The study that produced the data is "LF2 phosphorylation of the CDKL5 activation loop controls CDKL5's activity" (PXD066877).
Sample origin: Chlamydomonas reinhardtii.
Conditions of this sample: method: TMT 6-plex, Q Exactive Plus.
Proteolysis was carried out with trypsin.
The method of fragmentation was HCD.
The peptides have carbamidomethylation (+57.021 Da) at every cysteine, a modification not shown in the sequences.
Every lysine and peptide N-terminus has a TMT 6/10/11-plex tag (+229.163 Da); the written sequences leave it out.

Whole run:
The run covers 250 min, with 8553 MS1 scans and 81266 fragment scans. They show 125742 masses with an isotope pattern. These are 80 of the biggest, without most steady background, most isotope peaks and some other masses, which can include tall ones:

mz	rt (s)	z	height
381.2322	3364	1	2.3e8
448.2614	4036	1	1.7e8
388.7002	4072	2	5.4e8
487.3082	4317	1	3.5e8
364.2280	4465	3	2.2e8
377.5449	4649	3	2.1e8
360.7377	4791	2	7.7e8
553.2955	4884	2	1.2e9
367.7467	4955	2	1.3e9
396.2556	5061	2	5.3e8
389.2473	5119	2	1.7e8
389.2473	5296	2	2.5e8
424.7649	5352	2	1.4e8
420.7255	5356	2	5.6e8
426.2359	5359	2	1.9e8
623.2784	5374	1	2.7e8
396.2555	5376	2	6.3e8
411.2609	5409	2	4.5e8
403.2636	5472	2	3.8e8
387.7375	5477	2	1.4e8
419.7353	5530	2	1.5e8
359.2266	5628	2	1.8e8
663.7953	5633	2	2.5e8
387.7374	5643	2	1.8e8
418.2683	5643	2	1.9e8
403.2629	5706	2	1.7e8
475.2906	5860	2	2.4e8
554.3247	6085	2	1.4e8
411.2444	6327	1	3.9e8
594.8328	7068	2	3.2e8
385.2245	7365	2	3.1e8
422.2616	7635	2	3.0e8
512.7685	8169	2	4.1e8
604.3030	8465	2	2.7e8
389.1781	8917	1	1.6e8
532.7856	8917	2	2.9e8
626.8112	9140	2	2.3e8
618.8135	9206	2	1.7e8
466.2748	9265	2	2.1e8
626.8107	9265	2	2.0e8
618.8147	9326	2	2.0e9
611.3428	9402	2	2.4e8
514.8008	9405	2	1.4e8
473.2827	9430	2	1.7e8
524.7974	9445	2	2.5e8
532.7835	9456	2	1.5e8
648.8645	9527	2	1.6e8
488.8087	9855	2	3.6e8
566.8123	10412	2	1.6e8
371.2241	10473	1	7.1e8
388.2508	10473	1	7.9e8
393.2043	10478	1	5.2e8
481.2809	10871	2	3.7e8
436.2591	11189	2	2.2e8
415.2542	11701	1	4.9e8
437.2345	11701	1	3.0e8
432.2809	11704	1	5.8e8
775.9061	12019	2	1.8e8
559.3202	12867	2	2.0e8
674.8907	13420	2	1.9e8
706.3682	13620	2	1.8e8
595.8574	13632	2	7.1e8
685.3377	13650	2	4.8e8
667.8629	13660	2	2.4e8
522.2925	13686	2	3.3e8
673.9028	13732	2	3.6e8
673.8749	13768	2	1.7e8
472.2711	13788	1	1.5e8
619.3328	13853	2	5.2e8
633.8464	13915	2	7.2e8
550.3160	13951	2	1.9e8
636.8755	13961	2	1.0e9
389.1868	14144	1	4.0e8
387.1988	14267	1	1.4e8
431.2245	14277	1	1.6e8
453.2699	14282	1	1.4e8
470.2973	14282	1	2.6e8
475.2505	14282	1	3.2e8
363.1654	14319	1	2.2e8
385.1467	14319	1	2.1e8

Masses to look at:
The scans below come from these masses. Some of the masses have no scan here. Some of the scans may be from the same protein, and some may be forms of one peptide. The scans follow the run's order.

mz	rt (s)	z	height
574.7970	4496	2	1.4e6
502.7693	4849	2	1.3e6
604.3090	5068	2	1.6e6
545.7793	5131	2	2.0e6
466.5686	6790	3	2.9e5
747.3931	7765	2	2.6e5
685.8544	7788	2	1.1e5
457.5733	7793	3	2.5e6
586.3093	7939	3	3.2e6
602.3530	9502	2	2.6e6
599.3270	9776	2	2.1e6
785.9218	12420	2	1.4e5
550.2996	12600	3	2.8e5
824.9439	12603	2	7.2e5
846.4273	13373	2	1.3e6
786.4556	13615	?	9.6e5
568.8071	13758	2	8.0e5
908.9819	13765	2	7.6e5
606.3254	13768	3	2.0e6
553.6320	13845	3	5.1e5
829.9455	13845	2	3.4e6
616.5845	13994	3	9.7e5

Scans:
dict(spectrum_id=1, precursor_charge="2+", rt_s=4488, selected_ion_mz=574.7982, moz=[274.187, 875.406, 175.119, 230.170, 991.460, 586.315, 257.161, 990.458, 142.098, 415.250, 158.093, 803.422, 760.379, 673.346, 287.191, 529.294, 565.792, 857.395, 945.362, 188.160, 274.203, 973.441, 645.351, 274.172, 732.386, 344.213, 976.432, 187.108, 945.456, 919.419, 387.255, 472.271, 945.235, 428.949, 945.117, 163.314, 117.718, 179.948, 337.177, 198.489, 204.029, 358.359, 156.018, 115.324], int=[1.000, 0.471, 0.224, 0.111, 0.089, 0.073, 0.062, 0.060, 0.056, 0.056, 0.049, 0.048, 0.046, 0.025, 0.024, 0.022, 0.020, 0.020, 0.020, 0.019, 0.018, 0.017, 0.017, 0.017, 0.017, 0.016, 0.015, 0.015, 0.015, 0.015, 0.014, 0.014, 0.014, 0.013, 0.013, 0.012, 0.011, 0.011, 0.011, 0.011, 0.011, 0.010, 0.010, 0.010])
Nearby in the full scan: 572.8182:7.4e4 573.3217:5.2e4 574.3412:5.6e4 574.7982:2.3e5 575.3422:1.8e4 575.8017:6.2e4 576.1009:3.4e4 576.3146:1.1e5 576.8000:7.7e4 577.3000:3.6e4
What each peak is: y1 = 175.119 | y2 = 274.187 | b1 = 287.191 | b2 = 344.213 | b3 = 415.250 | b4 = 472.271 | b5 = 529.294 | b6 = 586.315 | b7 = 673.346 | b8 = 760.379 | b9 = 875.406 | y1-NH3 = 158.093 | y2-NH3 = 257.161 | b9-H2O = 857.395 | a3 = 387.255 | a7 = 645.351 | a8 = 732.386 | p-H2O++ = 565.792 | tag ion = 230.170
First choice: GGAGGGSSDVR
Assignment confidence: very high, 99%

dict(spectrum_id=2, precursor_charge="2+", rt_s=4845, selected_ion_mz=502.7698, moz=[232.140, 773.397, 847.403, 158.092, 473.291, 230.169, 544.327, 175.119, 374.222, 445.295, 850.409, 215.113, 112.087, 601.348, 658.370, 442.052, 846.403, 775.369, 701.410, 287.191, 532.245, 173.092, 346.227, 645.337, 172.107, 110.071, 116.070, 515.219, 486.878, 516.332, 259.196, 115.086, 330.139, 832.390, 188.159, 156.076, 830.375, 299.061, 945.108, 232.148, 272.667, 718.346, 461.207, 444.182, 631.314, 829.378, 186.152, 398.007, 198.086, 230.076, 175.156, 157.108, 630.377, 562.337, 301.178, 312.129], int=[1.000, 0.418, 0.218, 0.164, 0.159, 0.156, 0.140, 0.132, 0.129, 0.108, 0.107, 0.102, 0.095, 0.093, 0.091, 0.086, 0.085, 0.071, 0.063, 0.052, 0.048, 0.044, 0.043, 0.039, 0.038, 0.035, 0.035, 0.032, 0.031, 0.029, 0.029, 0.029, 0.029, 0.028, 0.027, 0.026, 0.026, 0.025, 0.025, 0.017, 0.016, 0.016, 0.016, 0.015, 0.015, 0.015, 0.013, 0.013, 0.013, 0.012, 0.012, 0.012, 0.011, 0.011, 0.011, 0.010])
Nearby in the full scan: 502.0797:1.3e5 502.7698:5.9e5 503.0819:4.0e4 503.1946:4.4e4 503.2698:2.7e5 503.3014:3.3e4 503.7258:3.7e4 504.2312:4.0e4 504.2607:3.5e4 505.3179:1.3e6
What each peak is: y1 = 175.119 | y2 = 232.140 | y5 = 461.207 | y6 = 532.245 | y7 = 631.314 | y8 = 718.346 | b1 = 287.191 | b2 = 374.222 | b3 = 473.291 | b4 = 544.327 | b5 = 601.348 | b6 = 658.370 | b7 = 773.397 | y1-H2O = 157.108 | y1-NH3 = 158.092 | y2-NH3 = 215.113 | y3-NH3 = 330.139 | y5-NH3 = 444.182 | y6-NH3 = 515.219 | a1 = 259.196 | a2 = 346.227 | a3 = 445.295 | a4 = 516.332 | a6 = 630.377 | int GGD = 230.076 | R-NH3 immonium = 112.087 | tag ion = 230.169
First choice: GSVAGGDGR
Assignment confidence: very high, 99%

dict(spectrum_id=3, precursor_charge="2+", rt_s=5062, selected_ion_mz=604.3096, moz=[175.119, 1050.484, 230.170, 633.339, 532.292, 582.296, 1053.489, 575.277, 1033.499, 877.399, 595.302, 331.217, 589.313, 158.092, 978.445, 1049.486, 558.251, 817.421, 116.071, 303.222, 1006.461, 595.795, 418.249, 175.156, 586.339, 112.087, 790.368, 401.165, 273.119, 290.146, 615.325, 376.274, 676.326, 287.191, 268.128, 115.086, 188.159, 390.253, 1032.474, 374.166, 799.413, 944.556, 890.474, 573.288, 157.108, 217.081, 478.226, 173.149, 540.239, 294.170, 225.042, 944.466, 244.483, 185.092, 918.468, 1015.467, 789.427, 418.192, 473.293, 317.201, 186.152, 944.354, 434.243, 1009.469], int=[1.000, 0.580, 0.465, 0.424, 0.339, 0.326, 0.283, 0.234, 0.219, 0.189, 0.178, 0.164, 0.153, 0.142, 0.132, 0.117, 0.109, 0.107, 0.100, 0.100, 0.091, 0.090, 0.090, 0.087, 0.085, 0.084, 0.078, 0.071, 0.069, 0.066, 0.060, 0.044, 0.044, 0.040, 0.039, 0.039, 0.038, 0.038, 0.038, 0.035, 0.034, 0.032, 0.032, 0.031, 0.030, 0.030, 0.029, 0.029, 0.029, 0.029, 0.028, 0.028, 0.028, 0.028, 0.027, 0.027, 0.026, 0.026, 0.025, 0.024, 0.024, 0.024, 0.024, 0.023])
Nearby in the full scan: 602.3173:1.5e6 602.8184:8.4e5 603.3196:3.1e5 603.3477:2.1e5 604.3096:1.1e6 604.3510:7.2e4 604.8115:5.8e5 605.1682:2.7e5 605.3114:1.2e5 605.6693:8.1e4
What each peak is: y1 = 175.119 | y2 = 290.146 | y4 = 478.226 | y5 = 575.277 | y6 = 676.326 | y7 = 790.368 | y8 = 877.399 | b1 = 331.217 | b2 = 418.249 | b3 = 532.292 | b4 = 633.339 | b6 = 817.421 | b7 = 918.468 | b8 = 1033.499 | y1-H2O = 157.108 | y1-NH3 = 158.092 | y2-NH3 = 273.119 | y3-NH3 = 374.166 | y5-NH3 = 558.251 | b4-H2O = 615.325 | b6-H2O = 799.413 | a1 = 303.222 | a2 = 390.253 | a6 = 789.427 | a7 = 890.474 | p-H2O++ = 595.302 | p-NH3++ = 595.795 | int PS = 185.092 | int TD = 217.081 | int PSTD = 401.165 | R-NH3 immonium = 112.087 | tag ion = 230.170
First choice: TSNTPSTDR
Assignment confidence: very high, 99%

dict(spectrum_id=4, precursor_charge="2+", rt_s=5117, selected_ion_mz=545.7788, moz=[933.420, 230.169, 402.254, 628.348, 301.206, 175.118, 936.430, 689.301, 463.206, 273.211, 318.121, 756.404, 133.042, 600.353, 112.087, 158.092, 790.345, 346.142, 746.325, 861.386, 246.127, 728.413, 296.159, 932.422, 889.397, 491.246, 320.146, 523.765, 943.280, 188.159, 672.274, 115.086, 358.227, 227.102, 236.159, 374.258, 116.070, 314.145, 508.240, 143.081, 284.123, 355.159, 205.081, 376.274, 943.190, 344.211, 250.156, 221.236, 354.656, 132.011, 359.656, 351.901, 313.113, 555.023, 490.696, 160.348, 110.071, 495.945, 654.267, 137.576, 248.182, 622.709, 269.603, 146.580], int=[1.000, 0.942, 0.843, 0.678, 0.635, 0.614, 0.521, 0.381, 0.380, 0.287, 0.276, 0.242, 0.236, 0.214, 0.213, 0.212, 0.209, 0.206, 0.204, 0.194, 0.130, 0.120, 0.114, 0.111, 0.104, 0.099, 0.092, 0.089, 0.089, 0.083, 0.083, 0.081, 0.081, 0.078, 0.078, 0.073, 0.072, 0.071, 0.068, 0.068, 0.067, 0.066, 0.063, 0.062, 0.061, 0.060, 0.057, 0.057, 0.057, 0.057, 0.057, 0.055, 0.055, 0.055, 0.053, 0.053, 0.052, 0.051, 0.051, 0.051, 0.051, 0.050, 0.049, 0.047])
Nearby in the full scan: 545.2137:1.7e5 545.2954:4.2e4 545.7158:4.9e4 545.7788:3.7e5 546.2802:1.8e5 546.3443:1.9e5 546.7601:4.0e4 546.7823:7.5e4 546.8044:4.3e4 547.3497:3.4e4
What each peak is: y1 = 175.118 | y3 = 463.206 | y5 = 689.301 | y6 = 790.345 | b1 = 301.206 | b2 = 402.254 | b4 = 628.348 | b5 = 756.404 | y1-NH3 = 158.092 | y2-NH3 = 318.121 | y5-NH3 = 672.274 | a1 = 273.211 | a2 = 374.258 | a4 = 600.353 | a5 = 728.413 | int PE = 227.102 | int PEQ = 355.159 | R-NH3 immonium = 112.087 | C(cam) immonium = 133.042 | tag ion = 230.169
First choice: ATPEQCR
Assignment confidence: moderate, 65%

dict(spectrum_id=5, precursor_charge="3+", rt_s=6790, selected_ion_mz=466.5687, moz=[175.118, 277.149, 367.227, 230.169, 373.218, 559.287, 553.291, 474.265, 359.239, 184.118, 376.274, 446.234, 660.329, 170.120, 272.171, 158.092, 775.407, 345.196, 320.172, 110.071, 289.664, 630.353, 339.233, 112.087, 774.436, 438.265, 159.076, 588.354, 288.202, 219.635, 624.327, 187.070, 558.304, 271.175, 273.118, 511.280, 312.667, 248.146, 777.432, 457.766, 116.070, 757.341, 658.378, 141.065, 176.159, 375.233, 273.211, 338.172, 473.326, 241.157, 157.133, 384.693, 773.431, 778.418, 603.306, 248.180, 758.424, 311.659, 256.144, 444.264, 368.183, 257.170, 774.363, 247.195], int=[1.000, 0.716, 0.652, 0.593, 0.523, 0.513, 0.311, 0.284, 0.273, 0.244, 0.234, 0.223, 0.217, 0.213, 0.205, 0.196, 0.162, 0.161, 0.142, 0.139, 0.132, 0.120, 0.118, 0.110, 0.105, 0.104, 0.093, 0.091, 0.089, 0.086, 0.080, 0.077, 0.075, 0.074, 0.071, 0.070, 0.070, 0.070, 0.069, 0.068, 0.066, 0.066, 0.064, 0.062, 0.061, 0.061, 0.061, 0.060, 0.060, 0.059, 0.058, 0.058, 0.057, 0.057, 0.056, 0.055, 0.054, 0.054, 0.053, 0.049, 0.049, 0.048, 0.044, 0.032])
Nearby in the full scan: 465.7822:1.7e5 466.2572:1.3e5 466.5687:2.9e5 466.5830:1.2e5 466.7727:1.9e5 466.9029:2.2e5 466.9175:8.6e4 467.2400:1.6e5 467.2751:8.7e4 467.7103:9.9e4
What each peak is: y1 = 175.118 | y2 = 288.202 | y3 = 359.239 | y4 = 474.265 | y5 = 603.306 | y6 = 660.329 | b1 = 367.227 | b1++ = 184.118 | b2 = 438.265 | b2++ = 219.635 | b3 = 553.291 | b3++ = 277.149 | b4 = 624.327 | b4++ = 312.667 | y1-NH3 = 158.092 | y2-NH3 = 271.175 | y7-NH3 = 757.341 | a1 = 339.233 | int AD-CO = 159.076 | int AD = 187.070 | H immonium = 110.071 | R-NH3 immonium = 112.087 | tag ion = 230.169
First choice: HADANGEDALR
Assignment confidence: very high, 99%

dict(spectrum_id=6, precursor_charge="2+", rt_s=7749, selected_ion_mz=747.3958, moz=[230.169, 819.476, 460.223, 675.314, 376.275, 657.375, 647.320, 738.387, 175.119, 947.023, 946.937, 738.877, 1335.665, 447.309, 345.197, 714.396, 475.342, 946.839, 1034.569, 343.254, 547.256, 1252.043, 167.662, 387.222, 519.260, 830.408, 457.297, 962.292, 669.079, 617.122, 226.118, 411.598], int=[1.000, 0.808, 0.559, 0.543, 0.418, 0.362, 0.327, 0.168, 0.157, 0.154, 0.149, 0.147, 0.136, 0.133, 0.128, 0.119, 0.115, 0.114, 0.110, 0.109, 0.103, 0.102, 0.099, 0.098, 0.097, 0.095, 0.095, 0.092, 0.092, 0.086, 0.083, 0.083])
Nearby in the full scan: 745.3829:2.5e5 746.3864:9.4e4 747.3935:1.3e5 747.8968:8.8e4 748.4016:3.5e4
What each peak is: y1 = 376.275 | y2 = 447.309 | y6 = 819.476 | y8 = 1034.569 | b1 = 345.197 | b2 = 460.223 | b3 = 547.256 | b4 = 675.314 | a3 = 519.260 | a4 = 647.320 | p-H2O++ = 738.387 | p-NH3++ = 738.877 | int QP = 226.118 | tag ion = 230.169
First choice: DDSQPSTSAK
Assignment confidence: high, 90%

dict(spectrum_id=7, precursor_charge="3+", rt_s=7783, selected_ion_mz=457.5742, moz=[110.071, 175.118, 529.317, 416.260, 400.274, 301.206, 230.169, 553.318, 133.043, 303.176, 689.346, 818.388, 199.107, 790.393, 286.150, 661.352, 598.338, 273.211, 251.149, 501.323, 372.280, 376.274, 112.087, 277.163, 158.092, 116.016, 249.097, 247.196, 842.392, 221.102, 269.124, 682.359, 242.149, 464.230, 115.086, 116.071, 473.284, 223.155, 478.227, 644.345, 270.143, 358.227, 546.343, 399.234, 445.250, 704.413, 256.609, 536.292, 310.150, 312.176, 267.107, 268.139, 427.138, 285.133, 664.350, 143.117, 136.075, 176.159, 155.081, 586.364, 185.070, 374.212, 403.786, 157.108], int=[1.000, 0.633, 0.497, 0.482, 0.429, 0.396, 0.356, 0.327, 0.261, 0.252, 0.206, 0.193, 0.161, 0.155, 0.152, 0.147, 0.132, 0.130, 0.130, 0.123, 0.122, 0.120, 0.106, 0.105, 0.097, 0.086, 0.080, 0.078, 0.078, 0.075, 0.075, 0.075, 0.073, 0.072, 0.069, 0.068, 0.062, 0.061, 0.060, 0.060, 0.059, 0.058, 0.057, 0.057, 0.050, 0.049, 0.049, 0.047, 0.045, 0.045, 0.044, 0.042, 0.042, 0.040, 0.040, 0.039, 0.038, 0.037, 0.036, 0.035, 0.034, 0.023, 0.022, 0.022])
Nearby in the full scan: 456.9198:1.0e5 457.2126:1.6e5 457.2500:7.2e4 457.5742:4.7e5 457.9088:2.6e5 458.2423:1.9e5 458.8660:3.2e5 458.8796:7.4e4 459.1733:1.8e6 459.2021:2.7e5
What each peak is: y1 = 175.118 | y2 = 303.176 | y3 = 416.260 | y4 = 553.318 | y4++ = 277.163 | y5 = 682.359 | y6 = 842.392 | b1 = 301.206 | b2 = 400.274 | b3 = 529.317 | b4 = 689.346 | b5 = 818.388 | b6++ = 478.227 | y1-H2O = 157.108 | y1-NH3 = 158.092 | y2-NH3 = 286.150 | y3-NH3 = 399.234 | y4-NH3 = 536.292 | y5-H2O = 664.350 | a1 = 273.211 | a2 = 372.280 | a3 = 501.323 | a4 = 661.352 | a5 = 790.393 | int HL-CO = 223.155 | int LQ = 242.149 | int EH-H2O = 249.097 | int HL = 251.149 | int EH = 267.107 | int CEH = 427.138 | H immonium = 110.071 | R-NH3 immonium = 112.087 | C(cam) immonium = 133.043 | tag ion = 230.169
First choice: AVECEHLQR
Assignment confidence: very high, 99%

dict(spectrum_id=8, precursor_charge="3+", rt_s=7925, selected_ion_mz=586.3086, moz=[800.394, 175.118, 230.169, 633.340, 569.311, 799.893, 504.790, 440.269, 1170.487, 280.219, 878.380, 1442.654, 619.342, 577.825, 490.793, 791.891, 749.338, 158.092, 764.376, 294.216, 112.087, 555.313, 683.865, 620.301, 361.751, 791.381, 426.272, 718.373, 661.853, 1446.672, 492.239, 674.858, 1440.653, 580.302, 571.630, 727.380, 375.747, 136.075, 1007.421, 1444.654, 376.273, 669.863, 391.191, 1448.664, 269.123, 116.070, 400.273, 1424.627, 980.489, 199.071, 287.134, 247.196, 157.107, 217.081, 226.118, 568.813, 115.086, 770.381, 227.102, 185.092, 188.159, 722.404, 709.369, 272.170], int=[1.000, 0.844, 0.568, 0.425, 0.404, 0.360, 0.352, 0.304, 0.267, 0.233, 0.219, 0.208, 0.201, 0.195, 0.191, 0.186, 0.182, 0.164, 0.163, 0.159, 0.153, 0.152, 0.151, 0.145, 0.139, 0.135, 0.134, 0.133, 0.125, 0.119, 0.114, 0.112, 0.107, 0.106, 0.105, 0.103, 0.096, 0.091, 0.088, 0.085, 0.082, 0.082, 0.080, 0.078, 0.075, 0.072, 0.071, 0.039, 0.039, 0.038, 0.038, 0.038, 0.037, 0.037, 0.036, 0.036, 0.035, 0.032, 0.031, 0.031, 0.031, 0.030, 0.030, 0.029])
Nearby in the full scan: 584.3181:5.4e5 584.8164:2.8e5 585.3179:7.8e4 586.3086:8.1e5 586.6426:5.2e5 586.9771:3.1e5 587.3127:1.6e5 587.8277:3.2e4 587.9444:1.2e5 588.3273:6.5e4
What each peak is: y1 = 175.118 | y3 = 391.191 | y4 = 492.239 | y5 = 620.301 | y6 = 749.338 | y7 = 878.380 | y8 = 1007.421 | y9 = 1170.487 | b1++ = 294.216 | b2++ = 375.747 | b3++ = 440.269 | b4++ = 504.790 | b5++ = 569.311 | b6++ = 633.340 | b7++ = 683.865 | b8++ = 727.380 | y1-H2O = 157.107 | y1-NH3 = 158.092 | y2-NH3 = 287.134 | b7-H2O++ = 674.858 | b8-H2O++ = 718.373 | p-H2O+++ = 580.302 | int SE-H2O = 199.071 | int SE = 217.081 | R-NH3 immonium = 112.087 | Y immonium = 136.075 | tag ion = 230.169
First choice: KYEEEQTSER
Assignment confidence: very high, 99%

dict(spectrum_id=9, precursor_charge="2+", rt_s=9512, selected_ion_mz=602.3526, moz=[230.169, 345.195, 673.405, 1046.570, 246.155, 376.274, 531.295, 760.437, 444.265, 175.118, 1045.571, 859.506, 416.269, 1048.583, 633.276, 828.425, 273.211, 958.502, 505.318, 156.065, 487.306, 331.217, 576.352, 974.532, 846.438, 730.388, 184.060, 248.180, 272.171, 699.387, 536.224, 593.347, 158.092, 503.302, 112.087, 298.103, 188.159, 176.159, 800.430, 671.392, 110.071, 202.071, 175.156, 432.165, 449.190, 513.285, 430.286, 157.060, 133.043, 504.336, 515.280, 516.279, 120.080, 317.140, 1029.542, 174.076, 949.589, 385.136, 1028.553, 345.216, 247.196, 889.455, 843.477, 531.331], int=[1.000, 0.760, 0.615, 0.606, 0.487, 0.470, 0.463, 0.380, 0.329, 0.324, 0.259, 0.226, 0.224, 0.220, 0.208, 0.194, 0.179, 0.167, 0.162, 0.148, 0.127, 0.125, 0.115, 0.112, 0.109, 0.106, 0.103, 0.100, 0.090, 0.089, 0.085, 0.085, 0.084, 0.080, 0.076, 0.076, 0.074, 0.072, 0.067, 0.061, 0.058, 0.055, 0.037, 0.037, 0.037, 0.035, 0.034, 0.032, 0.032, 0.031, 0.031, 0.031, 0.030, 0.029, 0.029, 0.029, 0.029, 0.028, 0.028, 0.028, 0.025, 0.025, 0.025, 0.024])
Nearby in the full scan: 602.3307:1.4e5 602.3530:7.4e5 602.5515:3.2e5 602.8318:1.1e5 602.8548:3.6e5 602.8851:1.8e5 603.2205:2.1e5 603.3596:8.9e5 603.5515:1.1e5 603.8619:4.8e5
What each peak is: y1 = 376.274 | y2 = 505.318 | y3 = 576.352 | y4 = 673.405 | y5 = 760.437 | y6 = 859.506 | b1 = 345.195 | b2 = 444.265 | b3 = 531.295 | b5 = 699.387 | b6 = 828.425 | y2-H2O = 487.306 | b3-H2O = 513.285 | a2 = 416.269 | a3 = 503.302 | a5 = 671.392 | a6 = 800.430 | p-H2O++ = 593.347 | tag ion = 230.169
First choice: DVSPAEK
Assignment confidence: very high, 99%

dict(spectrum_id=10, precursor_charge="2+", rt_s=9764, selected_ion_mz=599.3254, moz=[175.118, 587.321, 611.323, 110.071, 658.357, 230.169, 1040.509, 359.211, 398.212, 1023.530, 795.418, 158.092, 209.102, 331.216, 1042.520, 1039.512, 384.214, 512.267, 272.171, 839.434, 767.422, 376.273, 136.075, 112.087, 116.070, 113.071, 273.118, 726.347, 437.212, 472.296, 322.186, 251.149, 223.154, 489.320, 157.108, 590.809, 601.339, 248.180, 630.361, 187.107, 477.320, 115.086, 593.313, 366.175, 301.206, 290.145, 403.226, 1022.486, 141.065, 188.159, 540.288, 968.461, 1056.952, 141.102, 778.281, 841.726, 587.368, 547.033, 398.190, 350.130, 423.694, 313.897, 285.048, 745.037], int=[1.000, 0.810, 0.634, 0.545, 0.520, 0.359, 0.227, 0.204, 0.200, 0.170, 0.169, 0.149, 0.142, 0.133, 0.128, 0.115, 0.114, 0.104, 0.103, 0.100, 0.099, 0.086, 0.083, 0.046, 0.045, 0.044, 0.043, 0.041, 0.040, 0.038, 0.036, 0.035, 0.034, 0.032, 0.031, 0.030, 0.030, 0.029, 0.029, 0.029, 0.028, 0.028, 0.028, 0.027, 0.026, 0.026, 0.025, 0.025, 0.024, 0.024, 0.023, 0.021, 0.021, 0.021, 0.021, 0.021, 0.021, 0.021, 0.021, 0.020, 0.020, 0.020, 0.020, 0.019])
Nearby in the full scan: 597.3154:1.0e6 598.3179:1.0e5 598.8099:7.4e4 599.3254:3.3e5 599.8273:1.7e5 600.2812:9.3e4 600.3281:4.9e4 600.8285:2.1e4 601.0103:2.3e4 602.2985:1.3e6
What each peak is: y1 = 175.118 | y2 = 290.145 | y3 = 403.226 | y5 = 611.323 | y6 = 726.347 | y7 = 839.434 | b1 = 359.211 | b2 = 472.296 | b3 = 587.321 | b5 = 795.418 | b5++ = 398.212 | b7 = 1023.530 | b7++ = 512.267 | y1-H2O = 157.108 | y1-NH3 = 158.092 | y2-NH3 = 273.118 | y5-H2O = 593.313 | a1 = 331.216 | a5 = 767.422 | p-NH3++ = 590.809 | int HA = 209.102 | int HAL = 322.186 | int LDH = 366.175 | int LDHA = 437.212 | H immonium = 110.071 | R-NH3 immonium = 112.087 | tag ion = 230.169
First choice: ELDHALDR
Assignment confidence: very low, 35%
Next best: ELDHLADR, very low, 20%
The peaks leave doubt about the order of one residue pair.

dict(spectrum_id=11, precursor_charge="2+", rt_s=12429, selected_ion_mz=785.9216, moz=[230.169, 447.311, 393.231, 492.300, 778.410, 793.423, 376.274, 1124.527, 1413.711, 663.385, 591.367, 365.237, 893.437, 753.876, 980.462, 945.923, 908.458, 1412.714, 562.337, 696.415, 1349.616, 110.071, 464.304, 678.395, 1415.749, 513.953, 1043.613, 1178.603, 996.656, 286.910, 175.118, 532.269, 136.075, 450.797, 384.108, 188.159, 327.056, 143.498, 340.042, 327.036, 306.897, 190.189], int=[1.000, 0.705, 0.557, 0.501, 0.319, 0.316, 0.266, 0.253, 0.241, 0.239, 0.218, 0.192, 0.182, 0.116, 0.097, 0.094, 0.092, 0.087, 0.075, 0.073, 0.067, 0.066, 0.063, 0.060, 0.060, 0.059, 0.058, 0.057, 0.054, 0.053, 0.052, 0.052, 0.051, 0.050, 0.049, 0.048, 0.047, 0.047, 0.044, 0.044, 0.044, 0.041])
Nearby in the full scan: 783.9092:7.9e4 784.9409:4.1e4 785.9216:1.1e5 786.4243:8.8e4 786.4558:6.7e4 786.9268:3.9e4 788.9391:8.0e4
What each peak is: y1 = 376.274 | y2 = 447.311 | y3 = 562.337 | y4 = 663.385 | y5 = 778.410 | y6 = 893.437 | y7 = 980.462 | y9 = 1178.603 | b1 = 393.231 | b2 = 492.300 | b3 = 591.367 | b4 = 678.395 | b5 = 793.423 | b6 = 908.458 | b8 = 1124.527 | a1 = 365.237 | a2 = 464.304 | Y immonium = 136.075 | tag ion = 230.169
First choice: YVVSN[Deamidated]DTDAK
Assignment confidence: very high, 99%

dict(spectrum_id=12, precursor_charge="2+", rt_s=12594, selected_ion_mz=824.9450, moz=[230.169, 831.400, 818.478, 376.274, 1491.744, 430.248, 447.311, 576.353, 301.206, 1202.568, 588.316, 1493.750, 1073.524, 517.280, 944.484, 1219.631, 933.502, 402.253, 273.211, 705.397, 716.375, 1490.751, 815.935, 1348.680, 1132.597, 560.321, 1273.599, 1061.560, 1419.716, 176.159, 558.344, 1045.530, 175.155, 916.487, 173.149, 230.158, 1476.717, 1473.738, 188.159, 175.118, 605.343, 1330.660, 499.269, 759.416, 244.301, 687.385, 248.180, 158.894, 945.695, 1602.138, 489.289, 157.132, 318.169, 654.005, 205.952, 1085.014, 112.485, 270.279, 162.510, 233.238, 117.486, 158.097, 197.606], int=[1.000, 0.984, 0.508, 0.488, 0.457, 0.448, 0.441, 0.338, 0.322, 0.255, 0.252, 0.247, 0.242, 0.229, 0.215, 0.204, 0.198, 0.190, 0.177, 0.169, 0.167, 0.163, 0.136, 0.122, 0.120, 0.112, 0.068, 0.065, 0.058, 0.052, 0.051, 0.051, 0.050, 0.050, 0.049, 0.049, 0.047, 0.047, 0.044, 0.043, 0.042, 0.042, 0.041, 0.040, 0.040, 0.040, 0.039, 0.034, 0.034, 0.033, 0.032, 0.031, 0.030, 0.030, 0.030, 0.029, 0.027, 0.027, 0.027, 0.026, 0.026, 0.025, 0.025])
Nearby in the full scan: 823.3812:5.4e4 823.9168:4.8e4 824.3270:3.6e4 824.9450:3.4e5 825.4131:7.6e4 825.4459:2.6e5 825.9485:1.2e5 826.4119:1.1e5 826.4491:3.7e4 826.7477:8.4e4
What each peak is: y1 = 376.274 | y2 = 447.311 | y3 = 576.353 | y4 = 705.397 | y5 = 818.478 | y6 = 933.502 | y7 = 1061.560 | y8 = 1132.597 | y9 = 1219.631 | y10 = 1348.680 | b1 = 301.206 | b2 = 430.248 | b3 = 517.280 | b4 = 588.316 | b5 = 716.375 | b6 = 831.400 | b7 = 944.484 | b8 = 1073.524 | b9 = 1202.568 | b10 = 1273.599 | y3-H2O = 558.344 | y4-H2O = 687.385 | y10-H2O = 1330.660 | b3-H2O = 499.269 | a1 = 273.211 | a2 = 402.253 | a3 = 489.289 | a4 = 560.321 | a7 = 916.487 | a8 = 1045.530 | p-H2O++ = 815.935 | tag ion = 230.169
First choice: AESAQDLEEAK
Assignment confidence: very high, 99%

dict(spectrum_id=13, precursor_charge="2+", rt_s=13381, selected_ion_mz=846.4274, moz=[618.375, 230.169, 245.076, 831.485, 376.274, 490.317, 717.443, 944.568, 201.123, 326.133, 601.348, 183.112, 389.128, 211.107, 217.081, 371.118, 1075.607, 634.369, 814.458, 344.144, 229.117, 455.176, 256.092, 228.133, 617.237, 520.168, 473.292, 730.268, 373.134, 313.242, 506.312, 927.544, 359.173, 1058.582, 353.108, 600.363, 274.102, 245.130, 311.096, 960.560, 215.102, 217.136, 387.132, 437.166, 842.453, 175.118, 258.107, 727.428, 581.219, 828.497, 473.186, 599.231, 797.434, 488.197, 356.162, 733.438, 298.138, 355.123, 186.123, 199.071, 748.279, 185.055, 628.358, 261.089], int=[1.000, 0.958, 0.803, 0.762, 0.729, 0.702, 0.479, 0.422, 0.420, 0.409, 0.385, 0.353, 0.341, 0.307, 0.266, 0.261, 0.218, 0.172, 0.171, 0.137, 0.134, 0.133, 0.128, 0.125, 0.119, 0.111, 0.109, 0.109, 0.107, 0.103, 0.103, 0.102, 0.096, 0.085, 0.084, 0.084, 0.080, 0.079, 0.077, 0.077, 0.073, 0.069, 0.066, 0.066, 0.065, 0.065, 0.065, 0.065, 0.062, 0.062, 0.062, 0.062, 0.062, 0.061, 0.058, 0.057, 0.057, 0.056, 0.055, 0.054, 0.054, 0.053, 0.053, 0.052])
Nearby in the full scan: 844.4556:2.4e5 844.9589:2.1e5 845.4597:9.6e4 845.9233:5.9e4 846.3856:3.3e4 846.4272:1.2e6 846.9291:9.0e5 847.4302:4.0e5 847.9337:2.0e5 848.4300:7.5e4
What each peak is: no ion series assigned
First choice: no reliable match

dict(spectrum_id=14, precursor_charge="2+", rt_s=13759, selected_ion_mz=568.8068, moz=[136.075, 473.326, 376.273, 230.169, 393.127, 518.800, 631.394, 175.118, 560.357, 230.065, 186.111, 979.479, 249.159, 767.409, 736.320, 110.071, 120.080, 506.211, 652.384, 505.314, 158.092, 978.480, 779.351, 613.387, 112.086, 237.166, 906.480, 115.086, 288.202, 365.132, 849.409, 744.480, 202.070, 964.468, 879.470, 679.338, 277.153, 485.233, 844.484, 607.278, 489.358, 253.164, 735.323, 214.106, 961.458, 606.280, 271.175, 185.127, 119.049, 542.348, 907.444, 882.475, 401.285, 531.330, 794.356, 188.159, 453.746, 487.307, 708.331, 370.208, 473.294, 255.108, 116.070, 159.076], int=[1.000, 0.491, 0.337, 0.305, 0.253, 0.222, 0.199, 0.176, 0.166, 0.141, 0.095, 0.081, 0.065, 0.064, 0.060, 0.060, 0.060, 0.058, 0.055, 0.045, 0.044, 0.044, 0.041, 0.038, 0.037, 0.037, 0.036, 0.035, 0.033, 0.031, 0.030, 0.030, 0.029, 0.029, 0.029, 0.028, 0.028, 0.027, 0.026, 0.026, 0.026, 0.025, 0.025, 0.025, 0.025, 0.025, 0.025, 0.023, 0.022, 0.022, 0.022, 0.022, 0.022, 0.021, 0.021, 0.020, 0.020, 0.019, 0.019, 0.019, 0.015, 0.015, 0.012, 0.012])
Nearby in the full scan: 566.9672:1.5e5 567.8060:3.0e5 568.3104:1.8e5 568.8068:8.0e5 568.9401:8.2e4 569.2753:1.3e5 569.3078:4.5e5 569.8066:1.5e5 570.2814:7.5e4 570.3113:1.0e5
What each peak is: no ion series assigned
First choice: not identified

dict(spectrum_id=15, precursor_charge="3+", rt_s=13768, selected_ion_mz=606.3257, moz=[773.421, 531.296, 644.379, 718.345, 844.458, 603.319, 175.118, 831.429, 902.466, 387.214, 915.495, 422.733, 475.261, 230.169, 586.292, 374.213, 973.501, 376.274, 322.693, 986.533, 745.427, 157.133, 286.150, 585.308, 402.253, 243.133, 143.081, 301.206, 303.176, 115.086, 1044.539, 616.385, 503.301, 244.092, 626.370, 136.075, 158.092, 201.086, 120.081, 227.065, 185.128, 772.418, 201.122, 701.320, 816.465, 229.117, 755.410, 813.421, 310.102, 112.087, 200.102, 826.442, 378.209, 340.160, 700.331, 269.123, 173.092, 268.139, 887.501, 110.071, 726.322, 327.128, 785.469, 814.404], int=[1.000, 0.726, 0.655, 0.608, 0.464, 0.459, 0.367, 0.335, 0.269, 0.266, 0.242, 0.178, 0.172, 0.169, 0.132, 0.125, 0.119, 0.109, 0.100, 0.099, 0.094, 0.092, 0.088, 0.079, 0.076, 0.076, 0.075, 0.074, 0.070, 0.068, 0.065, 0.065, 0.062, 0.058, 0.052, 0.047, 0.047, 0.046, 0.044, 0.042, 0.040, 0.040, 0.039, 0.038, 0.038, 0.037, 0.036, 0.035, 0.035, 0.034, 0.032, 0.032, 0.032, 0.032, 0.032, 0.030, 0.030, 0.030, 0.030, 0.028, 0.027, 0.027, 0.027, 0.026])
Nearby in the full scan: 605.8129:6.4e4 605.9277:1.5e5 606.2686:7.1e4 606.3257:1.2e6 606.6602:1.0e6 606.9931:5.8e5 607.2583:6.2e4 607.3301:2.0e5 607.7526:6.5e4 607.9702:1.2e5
What each peak is: y1 = 175.118 | y2 = 303.176 | y3 = 374.213 | y4 = 475.261 | y5 = 603.319 | y6 = 718.345 | y7 = 831.429 | y8 = 902.466 | y9 = 973.501 | y10 = 1044.539 | b1 = 301.206 | b2 = 402.253 | b3 = 531.296 | b4 = 644.379 | b5 = 773.421 | b6 = 844.458 | b7 = 915.495 | b8 = 986.533 | y1-NH3 = 158.092 | y2-NH3 = 286.150 | y5-H2O = 585.308 | y5-NH3 = 586.292 | y6-H2O = 700.331 | y6-NH3 = 701.320 | y7-H2O = 813.421 | y7-NH3 = 814.404 | b4-H2O = 626.370 | b5-H2O = 755.410 | b6-H2O = 826.442 | a3 = 503.301 | a4 = 616.385 | a5 = 745.427 | a6 = 816.465 | a7 = 887.501 | int AA-CO = 115.086 | int AA = 143.081 | int AL-CO = 157.133 | int TA = 173.092 | int AL = 185.128 | int AQ = 200.102 | int EA = 201.086 | int LD-CO = 201.122 | int LD = 229.117 | int EL = 243.133 | int DQ = 244.092 | R-NH3 immonium = 112.087 | tag ion = 230.169
First choice: ATELEAAALDQTAQR
Assignment confidence: very high, 99%

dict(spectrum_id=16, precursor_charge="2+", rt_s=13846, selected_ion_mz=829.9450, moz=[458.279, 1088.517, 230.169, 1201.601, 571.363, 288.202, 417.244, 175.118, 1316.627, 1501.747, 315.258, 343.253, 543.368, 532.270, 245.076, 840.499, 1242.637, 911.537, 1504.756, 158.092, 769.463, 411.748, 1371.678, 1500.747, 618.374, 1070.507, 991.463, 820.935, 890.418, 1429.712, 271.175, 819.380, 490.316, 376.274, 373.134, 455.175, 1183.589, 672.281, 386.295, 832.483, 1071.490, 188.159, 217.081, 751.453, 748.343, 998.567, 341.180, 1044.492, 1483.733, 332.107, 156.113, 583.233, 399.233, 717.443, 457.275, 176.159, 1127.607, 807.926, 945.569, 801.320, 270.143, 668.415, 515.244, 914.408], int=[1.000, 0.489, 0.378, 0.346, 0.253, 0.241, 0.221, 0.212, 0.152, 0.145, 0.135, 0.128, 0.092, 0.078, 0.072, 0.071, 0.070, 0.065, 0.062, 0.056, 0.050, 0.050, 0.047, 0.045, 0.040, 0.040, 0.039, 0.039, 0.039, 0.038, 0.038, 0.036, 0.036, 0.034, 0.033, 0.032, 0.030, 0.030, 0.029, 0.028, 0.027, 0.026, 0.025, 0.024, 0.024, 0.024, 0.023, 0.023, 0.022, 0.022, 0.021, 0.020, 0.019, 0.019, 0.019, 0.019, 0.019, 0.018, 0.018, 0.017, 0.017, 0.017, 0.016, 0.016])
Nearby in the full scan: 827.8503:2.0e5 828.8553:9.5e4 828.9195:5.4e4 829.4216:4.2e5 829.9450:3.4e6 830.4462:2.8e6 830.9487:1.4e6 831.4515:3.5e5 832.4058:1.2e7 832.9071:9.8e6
What each peak is: y1 = 175.118 | y2 = 288.202 | y3 = 417.244 | y4 = 532.270 | y6 = 748.343 | y7 = 819.380 | y8 = 890.418 | y9 = 991.463 | y10 = 1088.517 | y11 = 1201.601 | y12 = 1316.627 | b1 = 343.253 | b2 = 458.279 | b3 = 571.363 | b4 = 668.415 | b5 = 769.463 | b6 = 840.499 | b7 = 911.537 | b8 = 998.567 | b9 = 1127.607 | b10 = 1242.637 | b11 = 1371.678 | y1-NH3 = 158.092 | y2-NH3 = 271.175 | y3-H2O = 399.233 | y4-NH3 = 515.244 | y10-H2O = 1070.507 | y10-NH3 = 1071.490 | y11-H2O = 1183.589 | b5-H2O = 751.453 | a1 = 315.258 | a3 = 543.368 | p-H2O++ = 820.935 | int SE = 217.081 | int ED = 245.076 | int PTA = 270.143 | int SED = 332.107 | int PTAA = 341.180 | tag ion = 230.169
First choice: IDIPTAASEDELR
Assignment confidence: very high, 99%

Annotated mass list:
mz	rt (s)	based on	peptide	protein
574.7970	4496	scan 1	GGAGGGSSDVR	Uncharacterized protein (A0A2K3CR03)
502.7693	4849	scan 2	GSVAGGDGR	Uncharacterized protein (A0A2K3CR03)
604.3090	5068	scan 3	TSNTPSTDR	Uncharacterized protein (A0A2K3DCU6)
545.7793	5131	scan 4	ATPEQCR (uncertain)	Uncharacterized protein (A0A2K3DCU6), if the peptide is right
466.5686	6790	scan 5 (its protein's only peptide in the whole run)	HADANGEDALR	Uncharacterized protein (A0A2K3D2K7) (rests on one peptide)
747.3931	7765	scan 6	DDSQPSTSAK	Serine/threonine protein phosphatase 2A regulatory subunit (A8HS05)
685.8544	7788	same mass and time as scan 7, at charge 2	AVECEHLQR	Uncharacterized protein (A0A2K3CR03)
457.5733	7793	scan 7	AVECEHLQR	Uncharacterized protein (A0A2K3CR03)
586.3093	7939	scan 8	KYEEEQTSER	Serine/threonine protein phosphatase 2A regulatory subunit (A8HS05)
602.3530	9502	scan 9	DVSPAEK	Serine/threonine protein phosphatase 2A regulatory subunit (A8HS05)
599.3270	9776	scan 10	ELDHALDR (only a guess)	-
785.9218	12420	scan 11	YVVSN[Deamidated]DTDAK	Serine/threonine protein phosphatase 2A regulatory subunit (A8HS05)
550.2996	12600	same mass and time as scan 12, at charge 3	AESAQDLEEAK	Uncharacterized protein (A0A2K3CR03)
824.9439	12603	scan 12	AESAQDLEEAK	Uncharacterized protein (A0A2K3CR03)
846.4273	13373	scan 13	not assigned	-
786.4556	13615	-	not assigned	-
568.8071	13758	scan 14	not assigned	-
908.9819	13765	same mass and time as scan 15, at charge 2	ATELEAAALDQTAQR	Uncharacterized protein (A0A2K3CR03)
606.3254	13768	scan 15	ATELEAAALDQTAQR	Uncharacterized protein (A0A2K3CR03)
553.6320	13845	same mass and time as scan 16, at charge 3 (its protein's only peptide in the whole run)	IDIPTAASEDELR	Uncharacterized protein (A8JC30) (rests on one peptide)
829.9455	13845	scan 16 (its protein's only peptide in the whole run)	IDIPTAASEDELR	Uncharacterized protein (A8JC30) (rests on one peptide)
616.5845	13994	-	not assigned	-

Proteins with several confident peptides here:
- Scans 1, 2, 7, 12 and 15: 5 peptides of Uncharacterized protein (CHLRE_17g731001v5, A0A2K3CR03). These scans cover residues 289-299, 544-558, 700-708, 1029-1039 and 1116-1124 of its 1245 residues.
- Scans 6, 8, 9 and 11: 4 peptides of Serine/threonine protein phosphatase 2A regulatory subunit (CHLRE_13g567800v5, A8HS05). These scans cover residues 20-29, 75-81, 188-197 and 455-464 of its 502 residues.